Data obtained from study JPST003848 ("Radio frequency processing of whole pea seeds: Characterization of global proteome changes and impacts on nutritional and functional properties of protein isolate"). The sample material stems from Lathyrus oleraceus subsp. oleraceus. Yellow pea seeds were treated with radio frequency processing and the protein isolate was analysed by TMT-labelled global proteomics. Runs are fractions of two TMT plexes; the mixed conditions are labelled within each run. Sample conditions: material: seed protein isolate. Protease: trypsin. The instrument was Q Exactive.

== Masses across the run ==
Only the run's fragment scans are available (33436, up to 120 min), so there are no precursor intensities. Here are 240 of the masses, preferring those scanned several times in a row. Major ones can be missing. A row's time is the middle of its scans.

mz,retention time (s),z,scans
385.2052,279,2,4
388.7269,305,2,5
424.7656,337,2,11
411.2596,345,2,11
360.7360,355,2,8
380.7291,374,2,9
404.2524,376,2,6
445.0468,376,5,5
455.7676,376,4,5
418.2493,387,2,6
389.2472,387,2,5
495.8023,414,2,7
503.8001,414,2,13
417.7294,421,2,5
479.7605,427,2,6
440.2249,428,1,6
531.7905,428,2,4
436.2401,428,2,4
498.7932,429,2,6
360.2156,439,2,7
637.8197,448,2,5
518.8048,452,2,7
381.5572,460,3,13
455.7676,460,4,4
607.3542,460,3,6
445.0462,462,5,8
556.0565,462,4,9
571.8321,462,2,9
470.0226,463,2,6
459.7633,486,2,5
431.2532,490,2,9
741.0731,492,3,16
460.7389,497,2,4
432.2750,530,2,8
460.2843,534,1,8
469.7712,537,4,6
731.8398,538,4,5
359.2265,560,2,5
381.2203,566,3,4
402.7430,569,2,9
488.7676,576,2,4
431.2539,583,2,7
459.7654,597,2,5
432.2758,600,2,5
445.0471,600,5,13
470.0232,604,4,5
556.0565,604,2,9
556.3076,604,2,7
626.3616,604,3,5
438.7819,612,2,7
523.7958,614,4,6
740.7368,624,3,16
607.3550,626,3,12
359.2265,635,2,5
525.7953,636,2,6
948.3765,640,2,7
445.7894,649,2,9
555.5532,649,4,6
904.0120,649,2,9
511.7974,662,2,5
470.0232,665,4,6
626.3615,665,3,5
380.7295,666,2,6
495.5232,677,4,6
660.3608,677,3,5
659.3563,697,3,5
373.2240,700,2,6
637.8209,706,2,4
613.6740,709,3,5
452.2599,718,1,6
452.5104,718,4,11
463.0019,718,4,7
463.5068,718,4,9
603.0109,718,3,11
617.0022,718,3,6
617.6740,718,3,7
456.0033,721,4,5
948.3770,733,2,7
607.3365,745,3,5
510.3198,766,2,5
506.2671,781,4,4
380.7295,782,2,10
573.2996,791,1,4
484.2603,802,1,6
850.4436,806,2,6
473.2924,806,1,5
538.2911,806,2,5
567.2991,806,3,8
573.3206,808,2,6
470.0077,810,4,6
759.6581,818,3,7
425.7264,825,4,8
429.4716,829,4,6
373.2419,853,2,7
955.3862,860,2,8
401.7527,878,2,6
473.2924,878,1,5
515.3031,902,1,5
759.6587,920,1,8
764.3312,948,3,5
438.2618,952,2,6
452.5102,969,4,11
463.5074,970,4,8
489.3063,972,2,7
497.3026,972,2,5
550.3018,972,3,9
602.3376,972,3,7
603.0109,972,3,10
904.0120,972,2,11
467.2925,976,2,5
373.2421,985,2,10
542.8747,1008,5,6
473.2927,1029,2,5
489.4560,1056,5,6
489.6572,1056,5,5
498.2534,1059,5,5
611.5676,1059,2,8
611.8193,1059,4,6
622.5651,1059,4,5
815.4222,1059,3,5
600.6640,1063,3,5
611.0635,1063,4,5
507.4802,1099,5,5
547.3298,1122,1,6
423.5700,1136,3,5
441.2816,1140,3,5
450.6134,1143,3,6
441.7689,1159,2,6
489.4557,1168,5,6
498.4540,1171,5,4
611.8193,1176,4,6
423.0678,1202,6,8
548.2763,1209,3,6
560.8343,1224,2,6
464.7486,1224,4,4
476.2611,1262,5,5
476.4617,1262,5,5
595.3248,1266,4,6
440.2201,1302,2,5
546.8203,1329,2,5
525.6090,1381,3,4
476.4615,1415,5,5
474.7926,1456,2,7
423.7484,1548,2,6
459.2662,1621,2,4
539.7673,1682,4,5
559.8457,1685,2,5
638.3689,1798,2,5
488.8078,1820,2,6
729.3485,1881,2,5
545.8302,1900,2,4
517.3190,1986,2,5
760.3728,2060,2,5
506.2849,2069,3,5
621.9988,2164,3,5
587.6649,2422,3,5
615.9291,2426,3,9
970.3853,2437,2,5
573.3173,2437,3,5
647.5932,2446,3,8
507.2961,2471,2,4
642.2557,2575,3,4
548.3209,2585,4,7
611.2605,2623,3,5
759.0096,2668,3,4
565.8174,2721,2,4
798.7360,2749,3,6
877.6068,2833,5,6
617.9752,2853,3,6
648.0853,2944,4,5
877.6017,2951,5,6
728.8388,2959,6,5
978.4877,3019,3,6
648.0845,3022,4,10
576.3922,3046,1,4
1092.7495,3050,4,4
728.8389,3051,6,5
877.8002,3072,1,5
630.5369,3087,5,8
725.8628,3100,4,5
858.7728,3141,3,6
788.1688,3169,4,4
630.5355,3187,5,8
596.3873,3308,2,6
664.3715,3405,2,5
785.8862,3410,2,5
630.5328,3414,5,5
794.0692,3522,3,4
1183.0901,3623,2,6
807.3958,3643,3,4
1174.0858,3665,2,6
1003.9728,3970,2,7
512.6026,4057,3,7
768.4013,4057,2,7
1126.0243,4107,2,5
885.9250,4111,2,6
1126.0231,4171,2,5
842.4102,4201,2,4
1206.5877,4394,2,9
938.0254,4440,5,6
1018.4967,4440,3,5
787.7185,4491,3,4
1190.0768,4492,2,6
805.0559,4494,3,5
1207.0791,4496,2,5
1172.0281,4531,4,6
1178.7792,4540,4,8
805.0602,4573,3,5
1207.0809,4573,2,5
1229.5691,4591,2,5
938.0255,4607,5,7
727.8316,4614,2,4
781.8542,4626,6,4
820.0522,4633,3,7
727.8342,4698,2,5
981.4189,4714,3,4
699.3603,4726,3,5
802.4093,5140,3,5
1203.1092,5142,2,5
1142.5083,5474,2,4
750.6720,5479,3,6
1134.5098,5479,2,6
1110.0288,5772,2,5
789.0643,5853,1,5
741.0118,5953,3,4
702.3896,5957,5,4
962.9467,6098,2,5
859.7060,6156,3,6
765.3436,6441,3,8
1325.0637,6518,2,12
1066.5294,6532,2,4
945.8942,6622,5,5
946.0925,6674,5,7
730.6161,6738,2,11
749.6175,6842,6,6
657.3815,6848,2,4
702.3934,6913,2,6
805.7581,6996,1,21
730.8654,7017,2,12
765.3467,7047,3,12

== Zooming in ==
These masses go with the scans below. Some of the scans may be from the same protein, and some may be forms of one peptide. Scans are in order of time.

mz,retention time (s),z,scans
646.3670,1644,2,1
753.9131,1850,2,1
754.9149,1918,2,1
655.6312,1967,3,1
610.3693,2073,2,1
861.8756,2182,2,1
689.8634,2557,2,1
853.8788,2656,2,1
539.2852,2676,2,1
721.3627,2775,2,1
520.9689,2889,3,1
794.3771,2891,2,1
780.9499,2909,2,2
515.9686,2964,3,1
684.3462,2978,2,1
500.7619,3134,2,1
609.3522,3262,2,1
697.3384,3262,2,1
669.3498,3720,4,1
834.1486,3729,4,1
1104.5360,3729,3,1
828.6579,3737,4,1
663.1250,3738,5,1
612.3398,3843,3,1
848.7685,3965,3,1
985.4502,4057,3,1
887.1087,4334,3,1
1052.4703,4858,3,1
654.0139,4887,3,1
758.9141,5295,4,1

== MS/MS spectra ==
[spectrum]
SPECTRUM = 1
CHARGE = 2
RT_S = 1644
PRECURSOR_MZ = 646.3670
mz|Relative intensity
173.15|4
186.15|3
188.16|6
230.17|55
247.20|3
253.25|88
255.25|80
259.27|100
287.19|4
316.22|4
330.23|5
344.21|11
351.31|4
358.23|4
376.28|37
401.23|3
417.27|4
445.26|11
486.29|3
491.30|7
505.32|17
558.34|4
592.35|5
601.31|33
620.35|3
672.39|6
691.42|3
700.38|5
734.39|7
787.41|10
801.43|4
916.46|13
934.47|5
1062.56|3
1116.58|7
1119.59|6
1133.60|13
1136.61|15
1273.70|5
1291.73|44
Annotated peaks: 230.17 = tag ion | 316.22 = a1 | 344.21 = b1 | 376.28 = y1 | 417.27 = a2 | 445.26 = b2 | 505.32 = y2 | 558.34 = b3 | 620.35 = y3 | 672.39 = b4 | 734.39 = y4 | 787.41 = b5 | 916.46 = b6 | 1291.73 = precursor
Best match: (+229.16)-NTINDEK(+229.16)
Chance of being right: 99%

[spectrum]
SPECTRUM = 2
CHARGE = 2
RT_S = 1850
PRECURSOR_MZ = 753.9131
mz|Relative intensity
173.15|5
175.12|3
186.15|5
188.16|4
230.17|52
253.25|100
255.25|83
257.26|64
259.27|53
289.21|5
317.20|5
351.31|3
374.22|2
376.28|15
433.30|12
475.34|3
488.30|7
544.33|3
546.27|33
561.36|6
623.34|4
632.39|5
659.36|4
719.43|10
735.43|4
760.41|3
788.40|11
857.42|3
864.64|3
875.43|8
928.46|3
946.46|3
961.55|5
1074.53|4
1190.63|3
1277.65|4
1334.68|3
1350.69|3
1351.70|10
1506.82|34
Annotated peaks: 230.17 = tag ion | 289.21 = a1 | 317.20 = b1 | 374.22 = b2 | 376.28 = y1 | 433.30 = y2 | 544.33 = y3-NH3 | 546.27 = b4 | 561.36 = y3 | 632.39 = y4 | 659.36 = b5 | 719.43 = y5 | 760.41 = a6 | 788.40 = b6 | 857.42 = b7-H2O | 875.43 = b7 | 928.46 = b8-H2O | 946.46 = b8 | 961.55 = y7 | 1074.53 = b9 | 1190.63 = y10 | 1506.82 = precursor
Best match: (+229.16)-SGGDLESAQGK(+229.16)
Chance of being right: 99%

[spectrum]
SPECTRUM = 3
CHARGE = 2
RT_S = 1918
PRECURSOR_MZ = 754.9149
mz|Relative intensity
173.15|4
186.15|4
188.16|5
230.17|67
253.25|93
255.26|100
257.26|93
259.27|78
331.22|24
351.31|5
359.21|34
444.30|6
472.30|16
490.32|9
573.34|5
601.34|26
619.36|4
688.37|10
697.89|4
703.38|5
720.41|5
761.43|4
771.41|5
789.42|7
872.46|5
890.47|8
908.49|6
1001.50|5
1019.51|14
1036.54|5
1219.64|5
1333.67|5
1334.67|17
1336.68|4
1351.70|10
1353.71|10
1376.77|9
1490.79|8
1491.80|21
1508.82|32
Annotated peaks: 230.17 = tag ion | 331.22 = a1 | 359.21 = b1 | 444.30 = a2 | 472.30 = b2 | 490.32 = y2 | 573.34 = a3 | 601.34 = b3 | 619.36 = y3 | 688.37 = b4 | 703.38 = y4-NH3 | 720.41 = y4 | 761.43 = a5 | 771.41 = b5-H2O | 789.42 = b5 | 872.46 = b6-H2O | 890.47 = b6 | 908.49 = y6 | 1001.50 = b7-H2O | 1019.51 = b7 | 1376.77 = b8 | 1508.82 = precursor
Best match: (+229.16)-ELESTTEK(+229.16)N
Chance of being right: 99%

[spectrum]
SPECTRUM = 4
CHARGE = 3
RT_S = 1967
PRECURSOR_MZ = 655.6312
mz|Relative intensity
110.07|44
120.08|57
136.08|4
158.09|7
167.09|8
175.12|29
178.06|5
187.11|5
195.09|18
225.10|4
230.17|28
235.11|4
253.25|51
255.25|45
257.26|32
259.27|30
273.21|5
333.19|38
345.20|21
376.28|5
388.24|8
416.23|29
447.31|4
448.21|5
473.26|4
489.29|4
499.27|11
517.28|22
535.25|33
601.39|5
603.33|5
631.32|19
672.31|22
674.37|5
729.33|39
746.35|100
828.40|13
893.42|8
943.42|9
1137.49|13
Annotated peaks: 110.07 = Imm-H | 120.08 = Imm-F | 158.09 = y1-NH3 | 167.09 = int(GH-CO) | 175.12 = y1 | 195.09 = int(GH) | 225.10 = int(HS) | 230.17 = tag ion | 333.19 = y3 | 345.20 = b1 | 388.24 = a2 | 416.23 = b2 | 448.21 = y4 | 489.29 = a3 | 499.27 = b3-H2O | 517.28 = b3 | 535.25 = y5 | 603.33 = a4 | 631.32 = b4 | 672.31 = y6 | 729.33 = y7 | 746.35 = b5 | 828.40 = y8 | 893.42 = b6 | 943.42 = y9 | 1137.49 = b8
Best match: (+229.16)-DATNDFEDVGHSDSAR
Chance of being right: 99%

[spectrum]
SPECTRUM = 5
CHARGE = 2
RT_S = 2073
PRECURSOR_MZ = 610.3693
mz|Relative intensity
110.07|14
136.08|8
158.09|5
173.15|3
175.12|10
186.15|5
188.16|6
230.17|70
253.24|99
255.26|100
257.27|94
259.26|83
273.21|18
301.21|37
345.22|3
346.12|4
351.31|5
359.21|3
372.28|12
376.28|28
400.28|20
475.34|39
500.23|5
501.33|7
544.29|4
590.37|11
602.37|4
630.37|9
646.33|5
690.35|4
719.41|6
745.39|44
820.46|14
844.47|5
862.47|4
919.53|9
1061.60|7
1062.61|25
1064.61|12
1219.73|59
Annotated peaks: 230.17 = tag ion | 273.21 = a1 | 301.21 = b1 | 346.12 = int(TED) | 372.28 = a2 | 376.28 = y1 | 400.28 = b2 | 475.34 = y2 | 501.33 = b3 | 590.37 = y3 | 602.37 = a4 | 630.37 = b4 | 719.41 = y4 | 745.39 = b5 | 820.46 = y5 | 844.47 = b6 | 919.53 = y6 | 1219.73 = precursor
Best match: (+229.16)-AVTEDVK(+229.16)
Chance of being right: 99%

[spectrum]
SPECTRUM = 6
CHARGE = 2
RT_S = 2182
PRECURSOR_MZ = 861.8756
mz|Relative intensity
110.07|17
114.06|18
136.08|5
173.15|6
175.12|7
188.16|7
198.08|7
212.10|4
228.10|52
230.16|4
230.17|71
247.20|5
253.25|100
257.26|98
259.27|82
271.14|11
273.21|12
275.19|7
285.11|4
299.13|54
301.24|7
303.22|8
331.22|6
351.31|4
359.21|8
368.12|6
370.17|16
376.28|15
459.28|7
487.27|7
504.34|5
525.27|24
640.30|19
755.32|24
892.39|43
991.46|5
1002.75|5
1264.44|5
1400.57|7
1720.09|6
Annotated peaks: 110.07 = Imm-H | 114.06 = b1 | 228.10 = b2 | 230.17 = tag ion | 271.14 = a3 | 299.13 = b3 | 368.12 = int(HDD) | 370.17 = b4 | 376.28 = y1 | 525.27 = y2 | 640.30 = y3 | 755.32 = y4 | 892.39 = y5 | 991.46 = y6
Best match: [+42.0106]-ANAASGM[+15.9949]AVHDDC[+45.9877]K[+229.1629]
Chance of being right: 90%

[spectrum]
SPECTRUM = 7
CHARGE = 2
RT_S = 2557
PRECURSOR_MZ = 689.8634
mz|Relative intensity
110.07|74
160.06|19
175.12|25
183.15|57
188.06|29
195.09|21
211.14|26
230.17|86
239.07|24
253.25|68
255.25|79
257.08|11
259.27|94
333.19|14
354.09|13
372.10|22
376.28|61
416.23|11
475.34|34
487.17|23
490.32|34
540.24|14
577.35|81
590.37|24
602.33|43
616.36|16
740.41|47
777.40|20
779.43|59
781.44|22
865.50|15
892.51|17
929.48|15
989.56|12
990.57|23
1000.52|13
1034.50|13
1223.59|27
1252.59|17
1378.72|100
Annotated peaks: 175.12 = y1 | 230.17 = tag ion | 416.23 = b2 | 602.33 = y6 | 777.40 = b5 | 1034.50 = b8 | 1378.72 = precursor
Best match: (+229.16)-GEVFDGAEAVR
Chance of being right: 90%

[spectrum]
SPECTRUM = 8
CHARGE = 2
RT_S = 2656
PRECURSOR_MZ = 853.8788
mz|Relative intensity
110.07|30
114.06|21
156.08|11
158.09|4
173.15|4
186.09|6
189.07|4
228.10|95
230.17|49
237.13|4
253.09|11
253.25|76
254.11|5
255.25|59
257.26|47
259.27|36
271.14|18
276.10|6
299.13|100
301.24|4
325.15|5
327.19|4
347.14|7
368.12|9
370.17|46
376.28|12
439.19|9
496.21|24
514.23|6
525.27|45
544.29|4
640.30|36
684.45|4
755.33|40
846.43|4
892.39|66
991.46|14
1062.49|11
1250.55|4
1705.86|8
Relative to scan 6, this peptide measures about 15.99 Da lighter. Shared peaks include that scan's b3, b4, y1, y2, y3, y4, y5 and y6.
Annotated peaks: 110.07 = Imm-H | 114.06 = b1 | 158.09 = int(NA-CO) | 186.09 = int(NA) | 189.07 = int(GM) | 228.10 = b2 | 230.17 = tag ion | 237.13 = int(VH) | 253.09 = int(HD) | 271.14 = a3 | 276.10 = int(SGM) | 299.13 = b3 | 347.14 = int(ASGM) | 368.12 = int(HDD) | 370.17 = b4 | 376.28 = y1 | 439.19 = b5-H2O | 496.21 = b6-H2O | 514.23 = b6 | 525.27 = y2 | 640.30 = y3 | 755.33 = y4 | 892.39 = y5 | 991.46 = y6 | 1062.49 = y7 | 1250.55 = y9
Best match: [+42.0106]-ANAASGMAVHDDC[+45.9877]K[+229.1629]
Chance of being right: 90%

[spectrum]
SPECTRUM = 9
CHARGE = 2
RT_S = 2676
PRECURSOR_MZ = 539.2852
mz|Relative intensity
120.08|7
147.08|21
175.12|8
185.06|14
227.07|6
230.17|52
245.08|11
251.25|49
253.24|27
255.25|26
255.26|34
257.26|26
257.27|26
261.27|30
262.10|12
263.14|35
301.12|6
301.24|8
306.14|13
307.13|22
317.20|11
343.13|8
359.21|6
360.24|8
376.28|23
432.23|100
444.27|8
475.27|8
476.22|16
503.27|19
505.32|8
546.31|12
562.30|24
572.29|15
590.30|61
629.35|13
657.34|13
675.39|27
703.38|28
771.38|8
Annotated peaks: 147.08 = y1 | 230.17 = tag ion | 245.08 = y2-NH3 | 262.10 = y2 | 359.21 = b1 | 475.27 = a3 | 503.27 = b3 | 562.30 = a4 | 572.29 = b4-H2O | 590.30 = b4 | 675.39 = a5 | 703.38 = b5
Best match: (+229.16)-EGSSLLDQ
Chance of being right: 99%

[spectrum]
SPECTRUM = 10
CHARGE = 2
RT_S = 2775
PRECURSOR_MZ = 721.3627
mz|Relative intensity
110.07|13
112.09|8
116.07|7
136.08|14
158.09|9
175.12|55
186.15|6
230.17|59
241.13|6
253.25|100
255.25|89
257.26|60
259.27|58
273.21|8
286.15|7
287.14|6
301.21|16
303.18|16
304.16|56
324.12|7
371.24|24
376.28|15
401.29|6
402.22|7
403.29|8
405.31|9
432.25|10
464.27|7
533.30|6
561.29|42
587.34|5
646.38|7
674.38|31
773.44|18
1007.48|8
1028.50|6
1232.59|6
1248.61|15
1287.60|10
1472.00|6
Annotated peaks: 112.09 = Imm-R-NH3 | 136.08 = Imm-Y | 158.09 = y1-NH3 | 175.12 = y1 | 230.17 = tag ion | 273.21 = a1 | 286.15 = y2-H2O | 287.14 = y2-NH3 | 301.21 = b1 | 304.16 = y2 | 432.25 = b2 | 533.30 = a3 | 561.29 = b3 | 646.38 = a4 | 674.38 = b4 | 773.44 = b5
Best match: (+229.16)-AMEIVYSDER
Chance of being right: 99%

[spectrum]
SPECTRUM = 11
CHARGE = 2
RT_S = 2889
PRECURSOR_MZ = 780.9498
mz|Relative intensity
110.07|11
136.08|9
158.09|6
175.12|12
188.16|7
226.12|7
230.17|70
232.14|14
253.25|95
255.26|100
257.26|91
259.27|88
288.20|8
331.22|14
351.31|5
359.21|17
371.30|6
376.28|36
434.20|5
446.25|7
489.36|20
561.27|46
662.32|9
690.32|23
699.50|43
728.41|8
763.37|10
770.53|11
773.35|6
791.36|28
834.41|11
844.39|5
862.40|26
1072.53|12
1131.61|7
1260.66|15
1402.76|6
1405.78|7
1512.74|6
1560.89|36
Annotated peaks: 230.17 = tag ion | 331.22 = a1 | 359.21 = b1 | 376.28 = y1 | 446.25 = b2 | 489.36 = y2 | 561.27 = b3 | 662.32 = a4 | 690.32 = b4 | 699.50 = y4 | 763.37 = a5 | 770.53 = y5 | 773.35 = b5-H2O | 791.36 = b5 | 834.41 = a6 | 844.39 = b6-H2O | 862.40 = b6 | 1072.53 = b8 | 1560.89 = precursor
Best match: (+229.16)-ESDETAPLLK(+229.16)
Chance of being right: 99%

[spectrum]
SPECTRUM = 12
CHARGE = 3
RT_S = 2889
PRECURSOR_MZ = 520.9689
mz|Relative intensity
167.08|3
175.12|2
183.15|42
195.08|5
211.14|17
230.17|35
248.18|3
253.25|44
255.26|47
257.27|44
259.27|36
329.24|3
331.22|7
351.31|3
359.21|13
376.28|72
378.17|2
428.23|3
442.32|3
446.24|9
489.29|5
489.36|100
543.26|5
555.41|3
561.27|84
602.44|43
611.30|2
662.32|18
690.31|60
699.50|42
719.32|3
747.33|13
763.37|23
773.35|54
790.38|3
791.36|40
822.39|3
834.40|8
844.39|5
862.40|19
Same neutral mass as scan 11, at another charge and at about the same time. Recurring here: scan 11's b2, b3, b4, b5, b6, y1, y2 and y4.
Annotated peaks: 183.15 = int(PL-CO) | 211.14 = int(PL) | 230.17 = tag ion | 331.22 = a1 | 359.21 = b1 | 376.28 = y1 | 428.23 = b2-H2O | 446.24 = b2 | 489.36 = y2 | 543.26 = b3-H2O | 561.27 = b3 | 602.44 = y3 | 662.32 = a4 | 690.31 = b4 | 699.50 = y4 | 763.37 = a5 | 773.35 = b5-H2O | 791.36 = b5 | 834.40 = a6 | 844.39 = b6-H2O | 862.40 = b6
Best match: (+229.16)-ESDETAPLLK(+229.16)
Chance of being right: 99%

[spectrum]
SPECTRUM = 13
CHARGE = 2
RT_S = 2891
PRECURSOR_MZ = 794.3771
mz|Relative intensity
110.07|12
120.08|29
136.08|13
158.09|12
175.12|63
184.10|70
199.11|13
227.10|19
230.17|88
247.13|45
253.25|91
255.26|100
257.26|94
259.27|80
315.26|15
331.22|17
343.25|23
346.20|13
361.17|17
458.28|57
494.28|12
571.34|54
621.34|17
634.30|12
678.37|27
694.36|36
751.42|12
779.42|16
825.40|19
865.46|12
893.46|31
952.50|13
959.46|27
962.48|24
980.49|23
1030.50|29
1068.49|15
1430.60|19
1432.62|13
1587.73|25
Annotated peaks: 136.08 = Imm-Y | 158.09 = y1-NH3 | 175.12 = y1 | 230.17 = tag ion | 331.22 = b1 | 494.28 = b2 | 634.30 = y5 | 694.36 = b4 | 825.40 = b5 | 1068.49 = b7 | 1587.73 = precursor
Best match: (+229.16)-TYAEMENVMDR
Chance of being right: 90%

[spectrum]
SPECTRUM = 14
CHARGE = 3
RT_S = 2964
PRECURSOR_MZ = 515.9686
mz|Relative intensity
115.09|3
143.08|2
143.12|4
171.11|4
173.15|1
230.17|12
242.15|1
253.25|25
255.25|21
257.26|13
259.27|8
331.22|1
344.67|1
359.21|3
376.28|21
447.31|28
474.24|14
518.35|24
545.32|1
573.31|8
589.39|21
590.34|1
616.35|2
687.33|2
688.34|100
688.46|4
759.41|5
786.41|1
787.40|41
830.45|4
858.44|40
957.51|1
Annotated peaks: 115.09 = int(AA-CO) | 143.08 = int(AA) | 143.12 = int(VA-CO) | 171.11 = int(VA) | 230.17 = tag ion | 242.15 = int(AVA) | 331.22 = a1 | 359.21 = b1 | 376.28 = y1 | 447.31 = y2 | 474.24 = b2 | 518.35 = y3 | 545.32 = a3 | 573.31 = b3 | 589.39 = y4 | 688.34 = b4 | 688.46 = y5 | 759.41 = a5 | 787.40 = b5 | 830.45 = a6 | 858.44 = b6 | 957.51 = b7
Best match: (+229.16)-EDVDVAVAAAK(+229.16)
Chance of being right: 99%

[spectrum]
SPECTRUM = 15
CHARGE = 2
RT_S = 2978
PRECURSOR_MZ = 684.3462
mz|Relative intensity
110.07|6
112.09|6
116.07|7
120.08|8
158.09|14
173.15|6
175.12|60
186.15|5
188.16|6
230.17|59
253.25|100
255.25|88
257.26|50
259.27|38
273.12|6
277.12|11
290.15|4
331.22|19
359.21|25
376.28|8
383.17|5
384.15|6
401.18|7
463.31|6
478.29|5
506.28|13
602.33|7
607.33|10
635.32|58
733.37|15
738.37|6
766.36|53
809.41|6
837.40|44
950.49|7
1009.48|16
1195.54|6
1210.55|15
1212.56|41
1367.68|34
Annotated peaks: 112.09 = Imm-R-NH3 | 120.08 = Imm-F | 158.09 = y1-NH3 | 175.12 = y1 | 230.17 = tag ion | 273.12 = y2-NH3 | 277.12 = int(FE) | 290.15 = y2 | 331.22 = a1 | 359.21 = b1 | 401.18 = y3-NH3 | 478.29 = a2 | 506.28 = b2 | 602.33 = y5 | 607.33 = a3 | 635.32 = b3 | 733.37 = y6 | 738.37 = a4 | 766.36 = b4 | 809.41 = a5 | 837.40 = b5 | 950.49 = b6 | 1009.48 = y8 | 1367.68 = precursor
Best match: (+229.16)-EFEMALQDR
Chance of being right: 99%

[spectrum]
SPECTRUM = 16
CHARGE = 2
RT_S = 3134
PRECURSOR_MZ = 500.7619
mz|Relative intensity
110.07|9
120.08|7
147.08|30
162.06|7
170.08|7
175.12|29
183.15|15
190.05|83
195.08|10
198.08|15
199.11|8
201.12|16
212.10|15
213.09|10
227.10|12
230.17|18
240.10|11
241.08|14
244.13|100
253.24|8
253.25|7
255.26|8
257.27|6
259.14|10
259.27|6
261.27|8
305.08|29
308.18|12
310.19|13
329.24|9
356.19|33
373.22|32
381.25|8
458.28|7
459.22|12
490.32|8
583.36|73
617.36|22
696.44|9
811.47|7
Annotated peaks: 162.06 = a1 | 175.12 = y1 | 190.05 = b1 | 199.11 = int(PT) | 241.08 = b2-CH4SO | 259.14 = y2-NH3 | 305.08 = b2 | 356.19 = y3-NH3 | 373.22 = y3 | 583.36 = y5 | 696.44 = y6 | 811.47 = y7
Best match: (+42.01)-M(+15.99)DIPIPTR
Chance of being right: 99%

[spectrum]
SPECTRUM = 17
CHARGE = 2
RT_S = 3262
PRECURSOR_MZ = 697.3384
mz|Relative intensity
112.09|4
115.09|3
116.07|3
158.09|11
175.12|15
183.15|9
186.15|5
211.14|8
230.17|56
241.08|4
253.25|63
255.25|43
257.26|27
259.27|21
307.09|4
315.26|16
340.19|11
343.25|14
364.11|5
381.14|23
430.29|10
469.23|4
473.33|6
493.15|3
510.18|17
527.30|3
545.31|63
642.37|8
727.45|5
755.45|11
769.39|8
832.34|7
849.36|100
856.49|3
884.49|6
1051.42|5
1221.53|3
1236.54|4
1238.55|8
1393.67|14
Annotated peaks: 112.09 = Imm-R-NH3 | 158.09 = y1-NH3 | 175.12 = y1 | 183.15 = int(PL-CO) | 211.14 = int(PL) | 230.17 = tag ion | 307.09 = y2-NH3 | 315.26 = a1 | 340.19 = int(PLE) | 343.25 = b1 | 364.11 = y3-NH3 | 381.14 = y3 | 430.29 = b2 | 469.23 = int(PLEE) | 493.15 = y4-NH3 | 510.18 = y4 | 527.30 = b3-H2O | 545.31 = b3 | 642.37 = b4 | 727.45 = a5 | 755.45 = b5 | 832.34 = y7-NH3 | 849.36 = y7 | 856.49 = a6 | 884.49 = b6 | 1051.42 = y9 | 1393.67 = precursor
Best match: [+229.1629]-ISDPLEEGC[+45.9877]R
Chance of being right: 90%

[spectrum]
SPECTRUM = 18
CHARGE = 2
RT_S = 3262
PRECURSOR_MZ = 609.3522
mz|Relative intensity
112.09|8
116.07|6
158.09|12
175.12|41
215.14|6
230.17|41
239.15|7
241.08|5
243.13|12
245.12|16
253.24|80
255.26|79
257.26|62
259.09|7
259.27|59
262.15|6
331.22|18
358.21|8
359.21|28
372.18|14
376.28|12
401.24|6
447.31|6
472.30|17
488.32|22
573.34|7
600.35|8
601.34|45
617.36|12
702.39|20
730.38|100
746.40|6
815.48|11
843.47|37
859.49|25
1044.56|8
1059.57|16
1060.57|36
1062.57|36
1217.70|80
Annotated peaks: 112.09 = Imm-R-NH3 | 158.09 = y1-NH3 | 175.12 = y1 | 230.17 = tag ion | 245.12 = y2-NH3 | 262.15 = y2 | 331.22 = a1 | 358.21 = y3-NH3 | 359.21 = b1 | 372.18 = int(LEE) | 472.30 = b2 | 488.32 = y4 | 573.34 = a3 | 600.35 = precursor-H2O++ | 601.34 = b3 | 617.36 = y5 | 702.39 = a4 | 730.38 = b4 | 746.40 = y6 | 815.48 = a5 | 843.47 = b5 | 859.49 = y7 | 1217.70 = precursor
Best match: (+229.16)-ELEEILSR
Chance of being right: 99%

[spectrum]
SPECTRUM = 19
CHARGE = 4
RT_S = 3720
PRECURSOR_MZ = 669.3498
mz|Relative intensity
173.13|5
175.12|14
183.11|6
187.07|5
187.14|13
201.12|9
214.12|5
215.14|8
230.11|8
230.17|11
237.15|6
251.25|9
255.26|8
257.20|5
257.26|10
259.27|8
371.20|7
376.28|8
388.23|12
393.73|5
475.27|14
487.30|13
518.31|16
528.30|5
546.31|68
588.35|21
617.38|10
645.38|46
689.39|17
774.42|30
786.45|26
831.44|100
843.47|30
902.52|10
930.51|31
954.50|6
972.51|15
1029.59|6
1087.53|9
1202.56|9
Annotated peaks: 173.13 = int(VT-CO) | 175.12 = y1 | 183.11 = int(VT-H2O) | 187.07 = int(EG) | 187.14 = int(TL-CO) | 201.12 = int(VT) | 214.12 = int(VN) | 215.14 = int(TL) | 230.11 = int(TQ) | 230.17 = tag ion | 371.20 = y3-NH3 | 388.23 = y3 | 393.73 = y7++ | 475.27 = b3 | 487.30 = y4 | 518.31 = a4 | 528.30 = b4-H2O | 546.31 = b4 | 588.35 = y5 | 617.38 = a5 | 645.38 = b5 | 689.39 = y6 | 774.42 = b6 | 786.45 = y7 | 831.44 = b7 | 843.47 = y8 | 902.52 = a8 | 930.51 = b8 | 954.50 = y9-H2O | 972.51 = y9 | 1029.59 = b9 | 1087.53 = y10 | 1202.56 = y11
Best match: (+229.16)-GTSAVEGVVTLTQDDEGPTTVNVR
Chance of being right: 99%

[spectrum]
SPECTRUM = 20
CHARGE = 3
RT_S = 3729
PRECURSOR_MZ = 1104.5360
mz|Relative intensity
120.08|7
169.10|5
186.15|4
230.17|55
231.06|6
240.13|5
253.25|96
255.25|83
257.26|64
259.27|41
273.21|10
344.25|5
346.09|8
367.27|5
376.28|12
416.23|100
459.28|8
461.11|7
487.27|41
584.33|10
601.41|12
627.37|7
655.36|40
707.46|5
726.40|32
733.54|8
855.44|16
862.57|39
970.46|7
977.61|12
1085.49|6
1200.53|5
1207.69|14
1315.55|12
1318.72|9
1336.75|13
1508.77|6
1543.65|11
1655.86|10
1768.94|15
Annotated peaks: 120.08 = Imm-F | 169.10 = int(AP) | 230.17 = tag ion | 231.06 = int(DD) | 240.13 = int(APA) | 273.21 = a1 | 346.09 = int(DDD) | 367.27 = y2++ | 376.28 = y1 | 416.23 = b2 | 459.28 = a3 | 461.11 = int(DDDD) | 487.27 = b3 | 584.33 = b4 | 627.37 = a5 | 655.36 = b5 | 726.40 = b6 | 733.54 = y2 | 855.44 = b7 | 862.57 = y3 | 970.46 = b8 | 977.61 = y4 | 1085.49 = b9 | 1200.53 = b10 | 1207.69 = y6 | 1315.55 = b11 | 1318.72 = y7-H2O | 1336.75 = y7 | 1508.77 = y9 | 1543.65 = b13 | 1655.86 = y10 | 1768.94 = y11
Best match: (+229.16)-ADAPAAEDDDDLDLFGDETEDEK(+229.16)K(+229.16)
Chance of being right: 99%

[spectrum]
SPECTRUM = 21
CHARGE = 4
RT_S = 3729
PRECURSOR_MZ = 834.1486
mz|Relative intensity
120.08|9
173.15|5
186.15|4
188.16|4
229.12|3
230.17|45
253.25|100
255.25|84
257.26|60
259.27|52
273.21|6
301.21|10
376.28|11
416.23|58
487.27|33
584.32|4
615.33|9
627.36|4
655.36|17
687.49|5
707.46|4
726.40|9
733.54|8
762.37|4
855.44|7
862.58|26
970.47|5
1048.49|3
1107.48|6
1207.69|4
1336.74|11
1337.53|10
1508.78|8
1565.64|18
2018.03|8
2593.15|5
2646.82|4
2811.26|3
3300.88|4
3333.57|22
Relative to scan 20, this peptide measures about 21.98 Da heavier. The peaks in common include scan 20's b7, b8, y1, y2, y3, y6, y7 and y9. Shifted by that mass: scan 20's b9 to 1107.48, b11 to 1337.53, b13 to 1565.64.
Annotated peaks: 120.08 = Imm-F | 230.17 = tag ion | 273.21 = a1 | 301.21 = b1 | 376.28 = y1 | 416.23 = b2 | 487.27 = b3 | 584.32 = b4 | 627.36 = a5 | 655.36 = b5 | 726.40 = b6 | 733.54 = y2 | 855.44 = b7 | 862.58 = y3 | 970.47 = b8 | 1107.48 = b9 | 1207.69 = y6 | 1336.74 = y7 | 1337.53 = b11 | 1508.78 = y9 | 1565.64 = b13 | 3333.57 = precursor
Best match: (+229.16)-ADAPAAEDDDDLDLFGDETEDEK(+229.16)K(+229.16) plus a sodium ion in place of a proton (+21.982 Da), site not determined
Chance of being right: 90%

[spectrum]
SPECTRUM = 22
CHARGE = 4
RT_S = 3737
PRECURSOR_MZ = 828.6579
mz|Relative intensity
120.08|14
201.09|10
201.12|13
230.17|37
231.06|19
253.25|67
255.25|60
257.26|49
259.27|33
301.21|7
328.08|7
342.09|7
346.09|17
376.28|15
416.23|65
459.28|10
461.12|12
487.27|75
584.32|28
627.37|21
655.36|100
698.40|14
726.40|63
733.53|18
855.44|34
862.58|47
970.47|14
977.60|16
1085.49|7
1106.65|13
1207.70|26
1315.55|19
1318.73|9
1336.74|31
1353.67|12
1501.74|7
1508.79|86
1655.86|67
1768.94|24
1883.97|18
The same neutral mass as scan 20, at another charge and at about the same time. Shared peaks include that scan's y2, y3, y4, y6, y7, y9, y10 and y11.
Annotated peaks: 120.08 = Imm-F | 201.09 = int(AE) | 230.17 = tag ion | 231.06 = int(DD) | 301.21 = b1 | 346.09 = int(DDD) | 376.28 = y1 | 416.23 = b2 | 459.28 = a3 | 461.12 = int(DDDD) | 487.27 = b3 | 584.32 = b4 | 627.37 = a5 | 655.36 = b5 | 698.40 = a6 | 726.40 = b6 | 733.53 = y2 | 855.44 = b7 | 862.58 = y3 | 970.47 = b8 | 977.60 = y4 | 1085.49 = b9 | 1106.65 = y5 | 1207.70 = y6 | 1315.55 = b11 | 1318.73 = y7-H2O | 1336.74 = y7 | 1508.79 = y9 | 1655.86 = y10 | 1768.94 = y11 | 1883.97 = y12
Best match: (+229.16)-ADAPAAEDDDDLDLFGDETEDEK(+229.16)K(+229.16)
Chance of being right: 99%

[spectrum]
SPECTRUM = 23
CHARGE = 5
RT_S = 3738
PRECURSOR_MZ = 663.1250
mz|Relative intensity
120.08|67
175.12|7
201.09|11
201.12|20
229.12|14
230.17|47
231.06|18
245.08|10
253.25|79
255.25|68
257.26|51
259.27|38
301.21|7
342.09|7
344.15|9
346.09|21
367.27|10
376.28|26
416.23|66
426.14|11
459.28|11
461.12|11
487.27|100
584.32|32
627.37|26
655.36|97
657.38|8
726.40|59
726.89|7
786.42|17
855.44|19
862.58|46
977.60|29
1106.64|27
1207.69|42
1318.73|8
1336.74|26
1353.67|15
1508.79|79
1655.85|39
Same neutral mass as scan 20, at another charge and at about the same time. Recurring here: scan 20's y1, y2++, y3, y4, y6, y7, y9 and y10.
Annotated peaks: 120.08 = Imm-F | 201.09 = int(AE) | 201.12 = int(DL-CO) | 229.12 = int(DL) | 230.17 = tag ion | 231.06 = int(DD) | 245.08 = int(ED) | 301.21 = b1 | 344.15 = int(DDL) | 346.09 = int(DDD) | 367.27 = y2++ | 376.28 = y1 | 416.23 = b2 | 459.28 = a3 | 461.12 = int(DDDD) | 487.27 = b3 | 584.32 = b4 | 627.37 = a5 | 655.36 = b5 | 726.40 = b6 | 855.44 = b7 | 862.58 = y3 | 977.60 = y4 | 1106.64 = y5 | 1207.69 = y6 | 1318.73 = y7-H2O | 1336.74 = y7 | 1508.79 = y9 | 1655.85 = y10
Best match: (+229.16)-ADAPAAEDDDDLDLFGDETEDEK(+229.16)K(+229.16)
Chance of being right: 99%

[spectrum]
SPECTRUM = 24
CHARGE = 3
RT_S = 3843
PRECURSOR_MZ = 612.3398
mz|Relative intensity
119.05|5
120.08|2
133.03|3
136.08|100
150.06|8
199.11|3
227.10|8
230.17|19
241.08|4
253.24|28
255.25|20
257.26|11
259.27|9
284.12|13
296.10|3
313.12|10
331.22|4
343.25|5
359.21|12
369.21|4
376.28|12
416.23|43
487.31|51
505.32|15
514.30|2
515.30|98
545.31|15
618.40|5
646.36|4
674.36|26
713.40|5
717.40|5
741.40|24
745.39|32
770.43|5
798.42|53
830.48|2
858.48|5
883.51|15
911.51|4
Annotated peaks: 230.17 = tag ion | 343.25 = b1 | 376.28 = y1 | 416.23 = y5-NH3++ | 487.31 = y2-H2O | 505.32 = y2 | 545.31 = b3 | 618.40 = y3 | 646.36 = a4 | 674.36 = b4 | 717.40 = a5 | 745.39 = b5 | 830.48 = y5-H2O | 858.48 = b6
Best match: (+229.16)-LSDEAIEETLEK(+229.16)
Chance of being right: 99%

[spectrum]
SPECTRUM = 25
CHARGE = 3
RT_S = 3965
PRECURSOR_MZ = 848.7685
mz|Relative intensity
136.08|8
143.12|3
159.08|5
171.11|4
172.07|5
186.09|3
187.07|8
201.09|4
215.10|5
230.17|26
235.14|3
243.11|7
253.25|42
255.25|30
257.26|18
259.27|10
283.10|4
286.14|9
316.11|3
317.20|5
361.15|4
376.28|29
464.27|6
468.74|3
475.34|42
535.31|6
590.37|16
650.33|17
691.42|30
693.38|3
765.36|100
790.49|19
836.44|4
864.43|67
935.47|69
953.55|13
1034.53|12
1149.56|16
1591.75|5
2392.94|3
Annotated peaks: 136.08 = Imm-Y | 143.12 = int(VA-CO) | 159.08 = int(AD-CO) | 171.11 = int(VA) | 172.07 = int(GN) | 186.09 = int(NA) | 187.07 = int(AD) | 201.09 = int(AE) | 215.10 = int(DV) | 230.17 = tag ion | 243.11 = int(GNA) | 286.14 = int(DVA) | 316.11 = int(DAE) | 317.20 = b1 | 376.28 = y1 | 464.27 = b2 | 475.34 = y2 | 535.31 = b3 | 590.37 = y3 | 650.33 = b4 | 691.42 = y4 | 765.36 = b5 | 790.49 = y5 | 836.44 = a6 | 864.43 = b6 | 935.47 = b7 | 953.55 = y6 | 1034.53 = b8 | 1149.56 = b9 | 1591.75 = b14
Best match: (+229.16)-SFADDVAVDAEGNAYVTDVK(+229.16)
Chance of being right: 99%

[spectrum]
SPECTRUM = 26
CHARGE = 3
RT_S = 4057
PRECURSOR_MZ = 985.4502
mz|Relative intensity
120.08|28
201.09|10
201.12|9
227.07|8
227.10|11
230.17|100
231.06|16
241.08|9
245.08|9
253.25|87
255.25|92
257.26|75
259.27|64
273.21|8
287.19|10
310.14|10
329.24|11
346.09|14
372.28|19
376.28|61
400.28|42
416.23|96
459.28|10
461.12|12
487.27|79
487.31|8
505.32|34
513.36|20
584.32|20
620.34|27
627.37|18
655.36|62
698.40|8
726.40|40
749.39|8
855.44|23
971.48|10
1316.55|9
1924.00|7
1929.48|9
Against scan 20, the neutral mass is about 357.26 Da lighter. Shared peaks include scan 20's b2, b3, b4, b5, b6, b7 and y1. Shifted by that mass: scan 20's y3 to 505.32 (y2 here), y4 to 620.34 (y3 here).
Annotated peaks: 120.08 = Imm-F | 201.09 = int(AE) | 227.07 = int(ED-H2O) | 230.17 = tag ion | 231.06 = int(DD) | 245.08 = int(ED) | 273.21 = a1 | 346.09 = int(DDD) | 376.28 = y1 | 416.23 = b2 | 459.28 = a3 | 461.12 = int(DDDD) | 487.27 = b3 | 487.31 = y2-H2O | 505.32 = y2 | 584.32 = b4 | 620.34 = y3 | 627.37 = a5 | 655.36 = b5 | 698.40 = a6 | 726.40 = b6 | 749.39 = y4 | 855.44 = b7
Best match: (+229.16)-ADAPAAEDDDDLDLFGDETEDEK(+229.16)
Chance of being right: 90%

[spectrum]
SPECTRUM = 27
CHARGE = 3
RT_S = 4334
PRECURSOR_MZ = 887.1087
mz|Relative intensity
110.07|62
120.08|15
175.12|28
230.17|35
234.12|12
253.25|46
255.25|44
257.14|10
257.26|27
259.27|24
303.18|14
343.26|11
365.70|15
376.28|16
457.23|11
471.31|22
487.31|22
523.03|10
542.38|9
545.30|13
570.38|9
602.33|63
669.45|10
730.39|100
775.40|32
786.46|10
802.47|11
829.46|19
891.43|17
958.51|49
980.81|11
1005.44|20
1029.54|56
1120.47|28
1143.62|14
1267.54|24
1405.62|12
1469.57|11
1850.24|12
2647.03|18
Annotated peaks: 110.07 = Imm-H | 120.08 = Imm-F | 175.12 = y1 | 230.17 = tag ion | 303.18 = y2 | 487.31 = b3 | 545.30 = y4 | 602.33 = b4 | 730.39 = b5 | 775.40 = y6 | 829.46 = b6 | 958.51 = b7 | 1005.44 = y8 | 1029.54 = b8 | 1120.47 = y9 | 1267.54 = y10
Best match: (+229.16)-GSIDQVEAIIHFDDDTEELQR
Chance of being right: 99%

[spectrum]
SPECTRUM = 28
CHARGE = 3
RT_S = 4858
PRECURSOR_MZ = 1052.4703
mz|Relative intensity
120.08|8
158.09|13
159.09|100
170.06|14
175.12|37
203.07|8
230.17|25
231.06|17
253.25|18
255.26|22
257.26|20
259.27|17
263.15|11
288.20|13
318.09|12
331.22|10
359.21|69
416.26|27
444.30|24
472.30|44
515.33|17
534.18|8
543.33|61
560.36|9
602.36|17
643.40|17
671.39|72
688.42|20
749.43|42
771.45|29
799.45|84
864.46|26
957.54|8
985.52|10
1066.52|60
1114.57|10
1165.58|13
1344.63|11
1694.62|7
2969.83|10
Annotated peaks: 120.08 = Imm-F | 158.09 = y1-NH3 | 159.09 = Imm-W | 175.12 = y1 | 203.07 = int(SD) | 230.17 = tag ion | 231.06 = int(DD) | 288.20 = y2 | 318.09 = int(SDD) | 331.22 = a1 | 359.21 = b1 | 416.26 = y3 | 444.30 = a2 | 472.30 = b2 | 515.33 = y4 | 543.33 = b3 | 602.36 = y5 | 643.40 = a4 | 671.39 = b4 | 749.43 = y6 | 771.45 = a5 | 799.45 = b5 | 864.46 = y7 | 957.54 = a6 | 985.52 = b6 | 1066.52 = y9 | 1114.57 = b7 | 1165.58 = y10 | 1344.63 = b9
Best match: (+229.16)-EIAQQWEDDWDDDDVSDDFSVQLR
Chance of being right: 99%

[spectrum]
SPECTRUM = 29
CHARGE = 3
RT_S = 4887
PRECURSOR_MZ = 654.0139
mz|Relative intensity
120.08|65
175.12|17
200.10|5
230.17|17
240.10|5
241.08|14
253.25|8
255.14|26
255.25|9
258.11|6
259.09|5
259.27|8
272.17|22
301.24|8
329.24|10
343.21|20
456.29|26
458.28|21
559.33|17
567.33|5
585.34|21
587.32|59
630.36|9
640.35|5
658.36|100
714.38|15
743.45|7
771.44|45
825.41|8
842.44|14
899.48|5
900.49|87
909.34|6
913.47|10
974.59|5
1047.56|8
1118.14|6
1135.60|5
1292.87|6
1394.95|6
Annotated peaks: 120.08 = Imm-F | 175.12 = y1 | 200.10 = int(AQ) | 230.17 = tag ion | 240.10 = int(QE-H2O) | 241.08 = int(EE-H2O) | 255.14 = y2-NH3 | 258.11 = int(QE) | 259.09 = int(EE) | 272.17 = y2 | 301.24 = a1 | 329.24 = b1 | 343.21 = y3 | 456.29 = y4 | 458.28 = b2 | 559.33 = a3 | 567.33 = y5-H2O | 585.34 = y5 | 587.32 = b3 | 630.36 = a4 | 640.35 = b4-H2O | 658.36 = b4 | 714.38 = y6 | 743.45 = a5 | 771.44 = b5 | 825.41 = y7-NH3 | 842.44 = y7 | 900.49 = b6 | 913.47 = y8 | 1047.56 = b7
Best match: (+229.16)-VEEALEFAQEELAPR
Chance of being right: 99%

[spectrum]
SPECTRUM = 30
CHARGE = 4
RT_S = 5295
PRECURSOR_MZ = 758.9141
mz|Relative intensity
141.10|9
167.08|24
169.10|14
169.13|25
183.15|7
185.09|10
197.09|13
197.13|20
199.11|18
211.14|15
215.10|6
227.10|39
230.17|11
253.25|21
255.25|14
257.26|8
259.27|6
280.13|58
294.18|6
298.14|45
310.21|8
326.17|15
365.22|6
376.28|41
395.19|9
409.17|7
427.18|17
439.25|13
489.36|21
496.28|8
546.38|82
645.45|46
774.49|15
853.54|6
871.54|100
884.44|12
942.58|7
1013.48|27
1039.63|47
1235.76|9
Annotated peaks: 141.10 = int(PA-CO) | 169.10 = int(PA) | 169.13 = int(VP-CO) | 183.15 = int(PL-CO) | 197.09 = b2-H2O | 197.13 = int(VP) | 199.11 = int(EP-CO) | 211.14 = int(PL) | 215.10 = b2 | 227.10 = int(EP) | 230.17 = tag ion | 294.18 = int(PVP) | 298.14 = b3-H2O | 310.21 = int(PLV) | 326.17 = int(PEV) | 365.22 = int(PVPA) | 376.28 = y1 | 395.19 = int(PAPE) | 427.18 = b4-H2O | 439.25 = int(EPLV) | 489.36 = y2 | 496.28 = int(PLVEG) | 546.38 = y3 | 645.45 = y4 | 774.49 = y5 | 853.54 = y6-H2O | 871.54 = y6 | 942.58 = y7 | 1039.63 = y8 | 1235.76 = y10
Best match: (+42.01)-ATTEPLVEGSTAEEVAAVPVPAPEVGLK(+229.16)
Chance of being right: 90%

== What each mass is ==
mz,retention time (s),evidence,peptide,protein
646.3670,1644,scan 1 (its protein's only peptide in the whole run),(+229.16)-NTINDEK(+229.16),Heat shock cognate 70 kDa protein 2 (A0A9D4Y1I9) (rests on one peptide)
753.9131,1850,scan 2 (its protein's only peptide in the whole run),(+229.16)-SGGDLESAQGK(+229.16),ATP citrate synthase (A0A9D5BMQ5) (rests on one peptide)
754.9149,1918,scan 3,(+229.16)-ELESTTEK(+229.16)N,26S proteasome complex subunit SEM1 (A0A9D4WSP7)
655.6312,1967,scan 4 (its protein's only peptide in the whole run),(+229.16)-DATNDFEDVGHSDSAR,Cytochrome b5 isoform E (A0A9D4WMB3) (rests on one peptide)
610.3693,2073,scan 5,(+229.16)-AVTEDVK(+229.16),26S proteasome complex subunit SEM1 (A0A9D4WSP7)
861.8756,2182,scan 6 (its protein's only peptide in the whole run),[+42.0106]-ANAASGM[+15.9949]AVHDDC[+45.9877]K[+229.1629],Actin-depolymerizing factor 2 (A0A9D5BNR1) (rests on one peptide)
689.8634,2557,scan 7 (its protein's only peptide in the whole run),(+229.16)-GEVFDGAEAVR,DIM (rests on one peptide)
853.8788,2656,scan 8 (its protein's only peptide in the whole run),[+42.0106]-ANAASGMAVHDDC[+45.9877]K[+229.1629],Actin-depolymerizing factor 2 (A0A9D5BNR1) (rests on one peptide)
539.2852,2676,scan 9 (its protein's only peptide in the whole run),(+229.16)-EGSSLLDQ,PG1 (rests on one peptide)
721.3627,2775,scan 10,(+229.16)-AMEIVYSDER,"Carbamoyl phosphate synthase arginine-specific large chain, chloroplastic (A0A9D5AP59)"
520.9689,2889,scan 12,(+229.16)-ESDETAPLLK(+229.16),GrpE protein homolog (A0A9D5AJ24)
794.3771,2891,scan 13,(+229.16)-TYAEMENVMDR,GrpE protein homolog (A0A9D5AJ24)
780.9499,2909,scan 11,(+229.16)-ESDETAPLLK(+229.16),GrpE protein homolog (A0A9D5AJ24)
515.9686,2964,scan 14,(+229.16)-EDVDVAVAAAK(+229.16),AMADH2
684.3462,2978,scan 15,(+229.16)-EFEMALQDR,Heat shock 70 kDa protein 14 (A0A9D4X5D0)
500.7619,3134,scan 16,(+42.01)-M(+15.99)DIPIPTR,AMADH2
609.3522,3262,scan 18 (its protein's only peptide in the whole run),(+229.16)-ELEEILSR,DEK-C domain-containing protein (A0A9D4WU77) (rests on one peptide)
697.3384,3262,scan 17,[+229.1629]-ISDPLEEGC[+45.9877]R,AMADH2 (or a close relative)
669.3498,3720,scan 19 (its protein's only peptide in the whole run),(+229.16)-GTSAVEGVVTLTQDDEGPTTVNVR,SODCP (rests on one peptide)
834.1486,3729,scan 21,(+229.16)-ADAPAAEDDDDLDLFGDETEDEK(+229.16)K(+229.16) + a sodium ion in place of a proton (+21.982 Da) (site open),Translation elongation factor EF1B beta/delta subunit guanine nucleotide exchange domain-containing protein (A0A9D4Y628)
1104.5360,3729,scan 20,(+229.16)-ADAPAAEDDDDLDLFGDETEDEK(+229.16)K(+229.16),Translation elongation factor EF1B beta/delta subunit guanine nucleotide exchange domain-containing protein (A0A9D4Y628)
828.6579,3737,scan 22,(+229.16)-ADAPAAEDDDDLDLFGDETEDEK(+229.16)K(+229.16),Translation elongation factor EF1B beta/delta subunit guanine nucleotide exchange domain-containing protein (A0A9D4Y628)
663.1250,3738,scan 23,(+229.16)-ADAPAAEDDDDLDLFGDETEDEK(+229.16)K(+229.16),Translation elongation factor EF1B beta/delta subunit guanine nucleotide exchange domain-containing protein (A0A9D4Y628)
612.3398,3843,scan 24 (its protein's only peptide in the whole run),(+229.16)-LSDEAIEETLEK(+229.16),Cullin-1 (A0A9D4X941) (rests on one peptide)
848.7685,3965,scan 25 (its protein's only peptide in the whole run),(+229.16)-SFADDVAVDAEGNAYVTDVK(+229.16),Calcium-dependent phosphotriesterase superfamily protein (A0A9D4WA56) (rests on one peptide)
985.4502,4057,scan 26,(+229.16)-ADAPAAEDDDDLDLFGDETEDEK(+229.16),Translation elongation factor EF1B beta/delta subunit guanine nucleotide exchange domain-containing protein (A0A9D4Y628)
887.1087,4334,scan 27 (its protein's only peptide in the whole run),(+229.16)-GSIDQVEAIIHFDDDTEELQR,COP9 signalosome complex subunit 4 (A0A9D4VTR6) (rests on one peptide)
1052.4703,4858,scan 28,(+229.16)-EIAQQWEDDWDDDDVSDDFSVQLR,26S proteasome complex subunit SEM1 (A0A9D4WSP7)
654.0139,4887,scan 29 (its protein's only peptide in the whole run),(+229.16)-VEEALEFAQEELAPR,Glucose-induced degradation complex subunit (A0A9D5BQH2) (rests on one peptide)
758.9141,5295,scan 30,(+42.01)-ATTEPLVEGSTAEEVAAVPVPAPEVGLK(+229.16),eIF4Eiso

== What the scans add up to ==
- Scans 3, 5 and 28: 3 peptides of 26S proteasome complex subunit SEM1 (KIW84_053341, A0A9D4WSP7). These scans cover residues 7-13, 40-63 and 65-73 of its 73 residues.
- Scans 11, 12 and 13: 2 peptides of GrpE protein homolog (KIW84_054875, A0A9D5AJ24). These scans cover residues 141-151 and 197-206 of its 292 residues.
- Scans 14, 16 and 17: 3 peptides of Aminoaldehyde dehydrogenase 2, peroxisomal (AMADH2, Q93YB2). These scans cover residues 1-8, 45-55 and 323-332 of its 503 residues. 1 of the peptides could also come from a close relative.
- Scans 20, 21, 22, 23 and 26: 2 peptides of Translation elongation factor EF1B beta/delta subunit guanine nucleotide exchange domain-containing protein (KIW84_020638, A0A9D4Y628). These scans cover residues 93-116 of its 224 residues.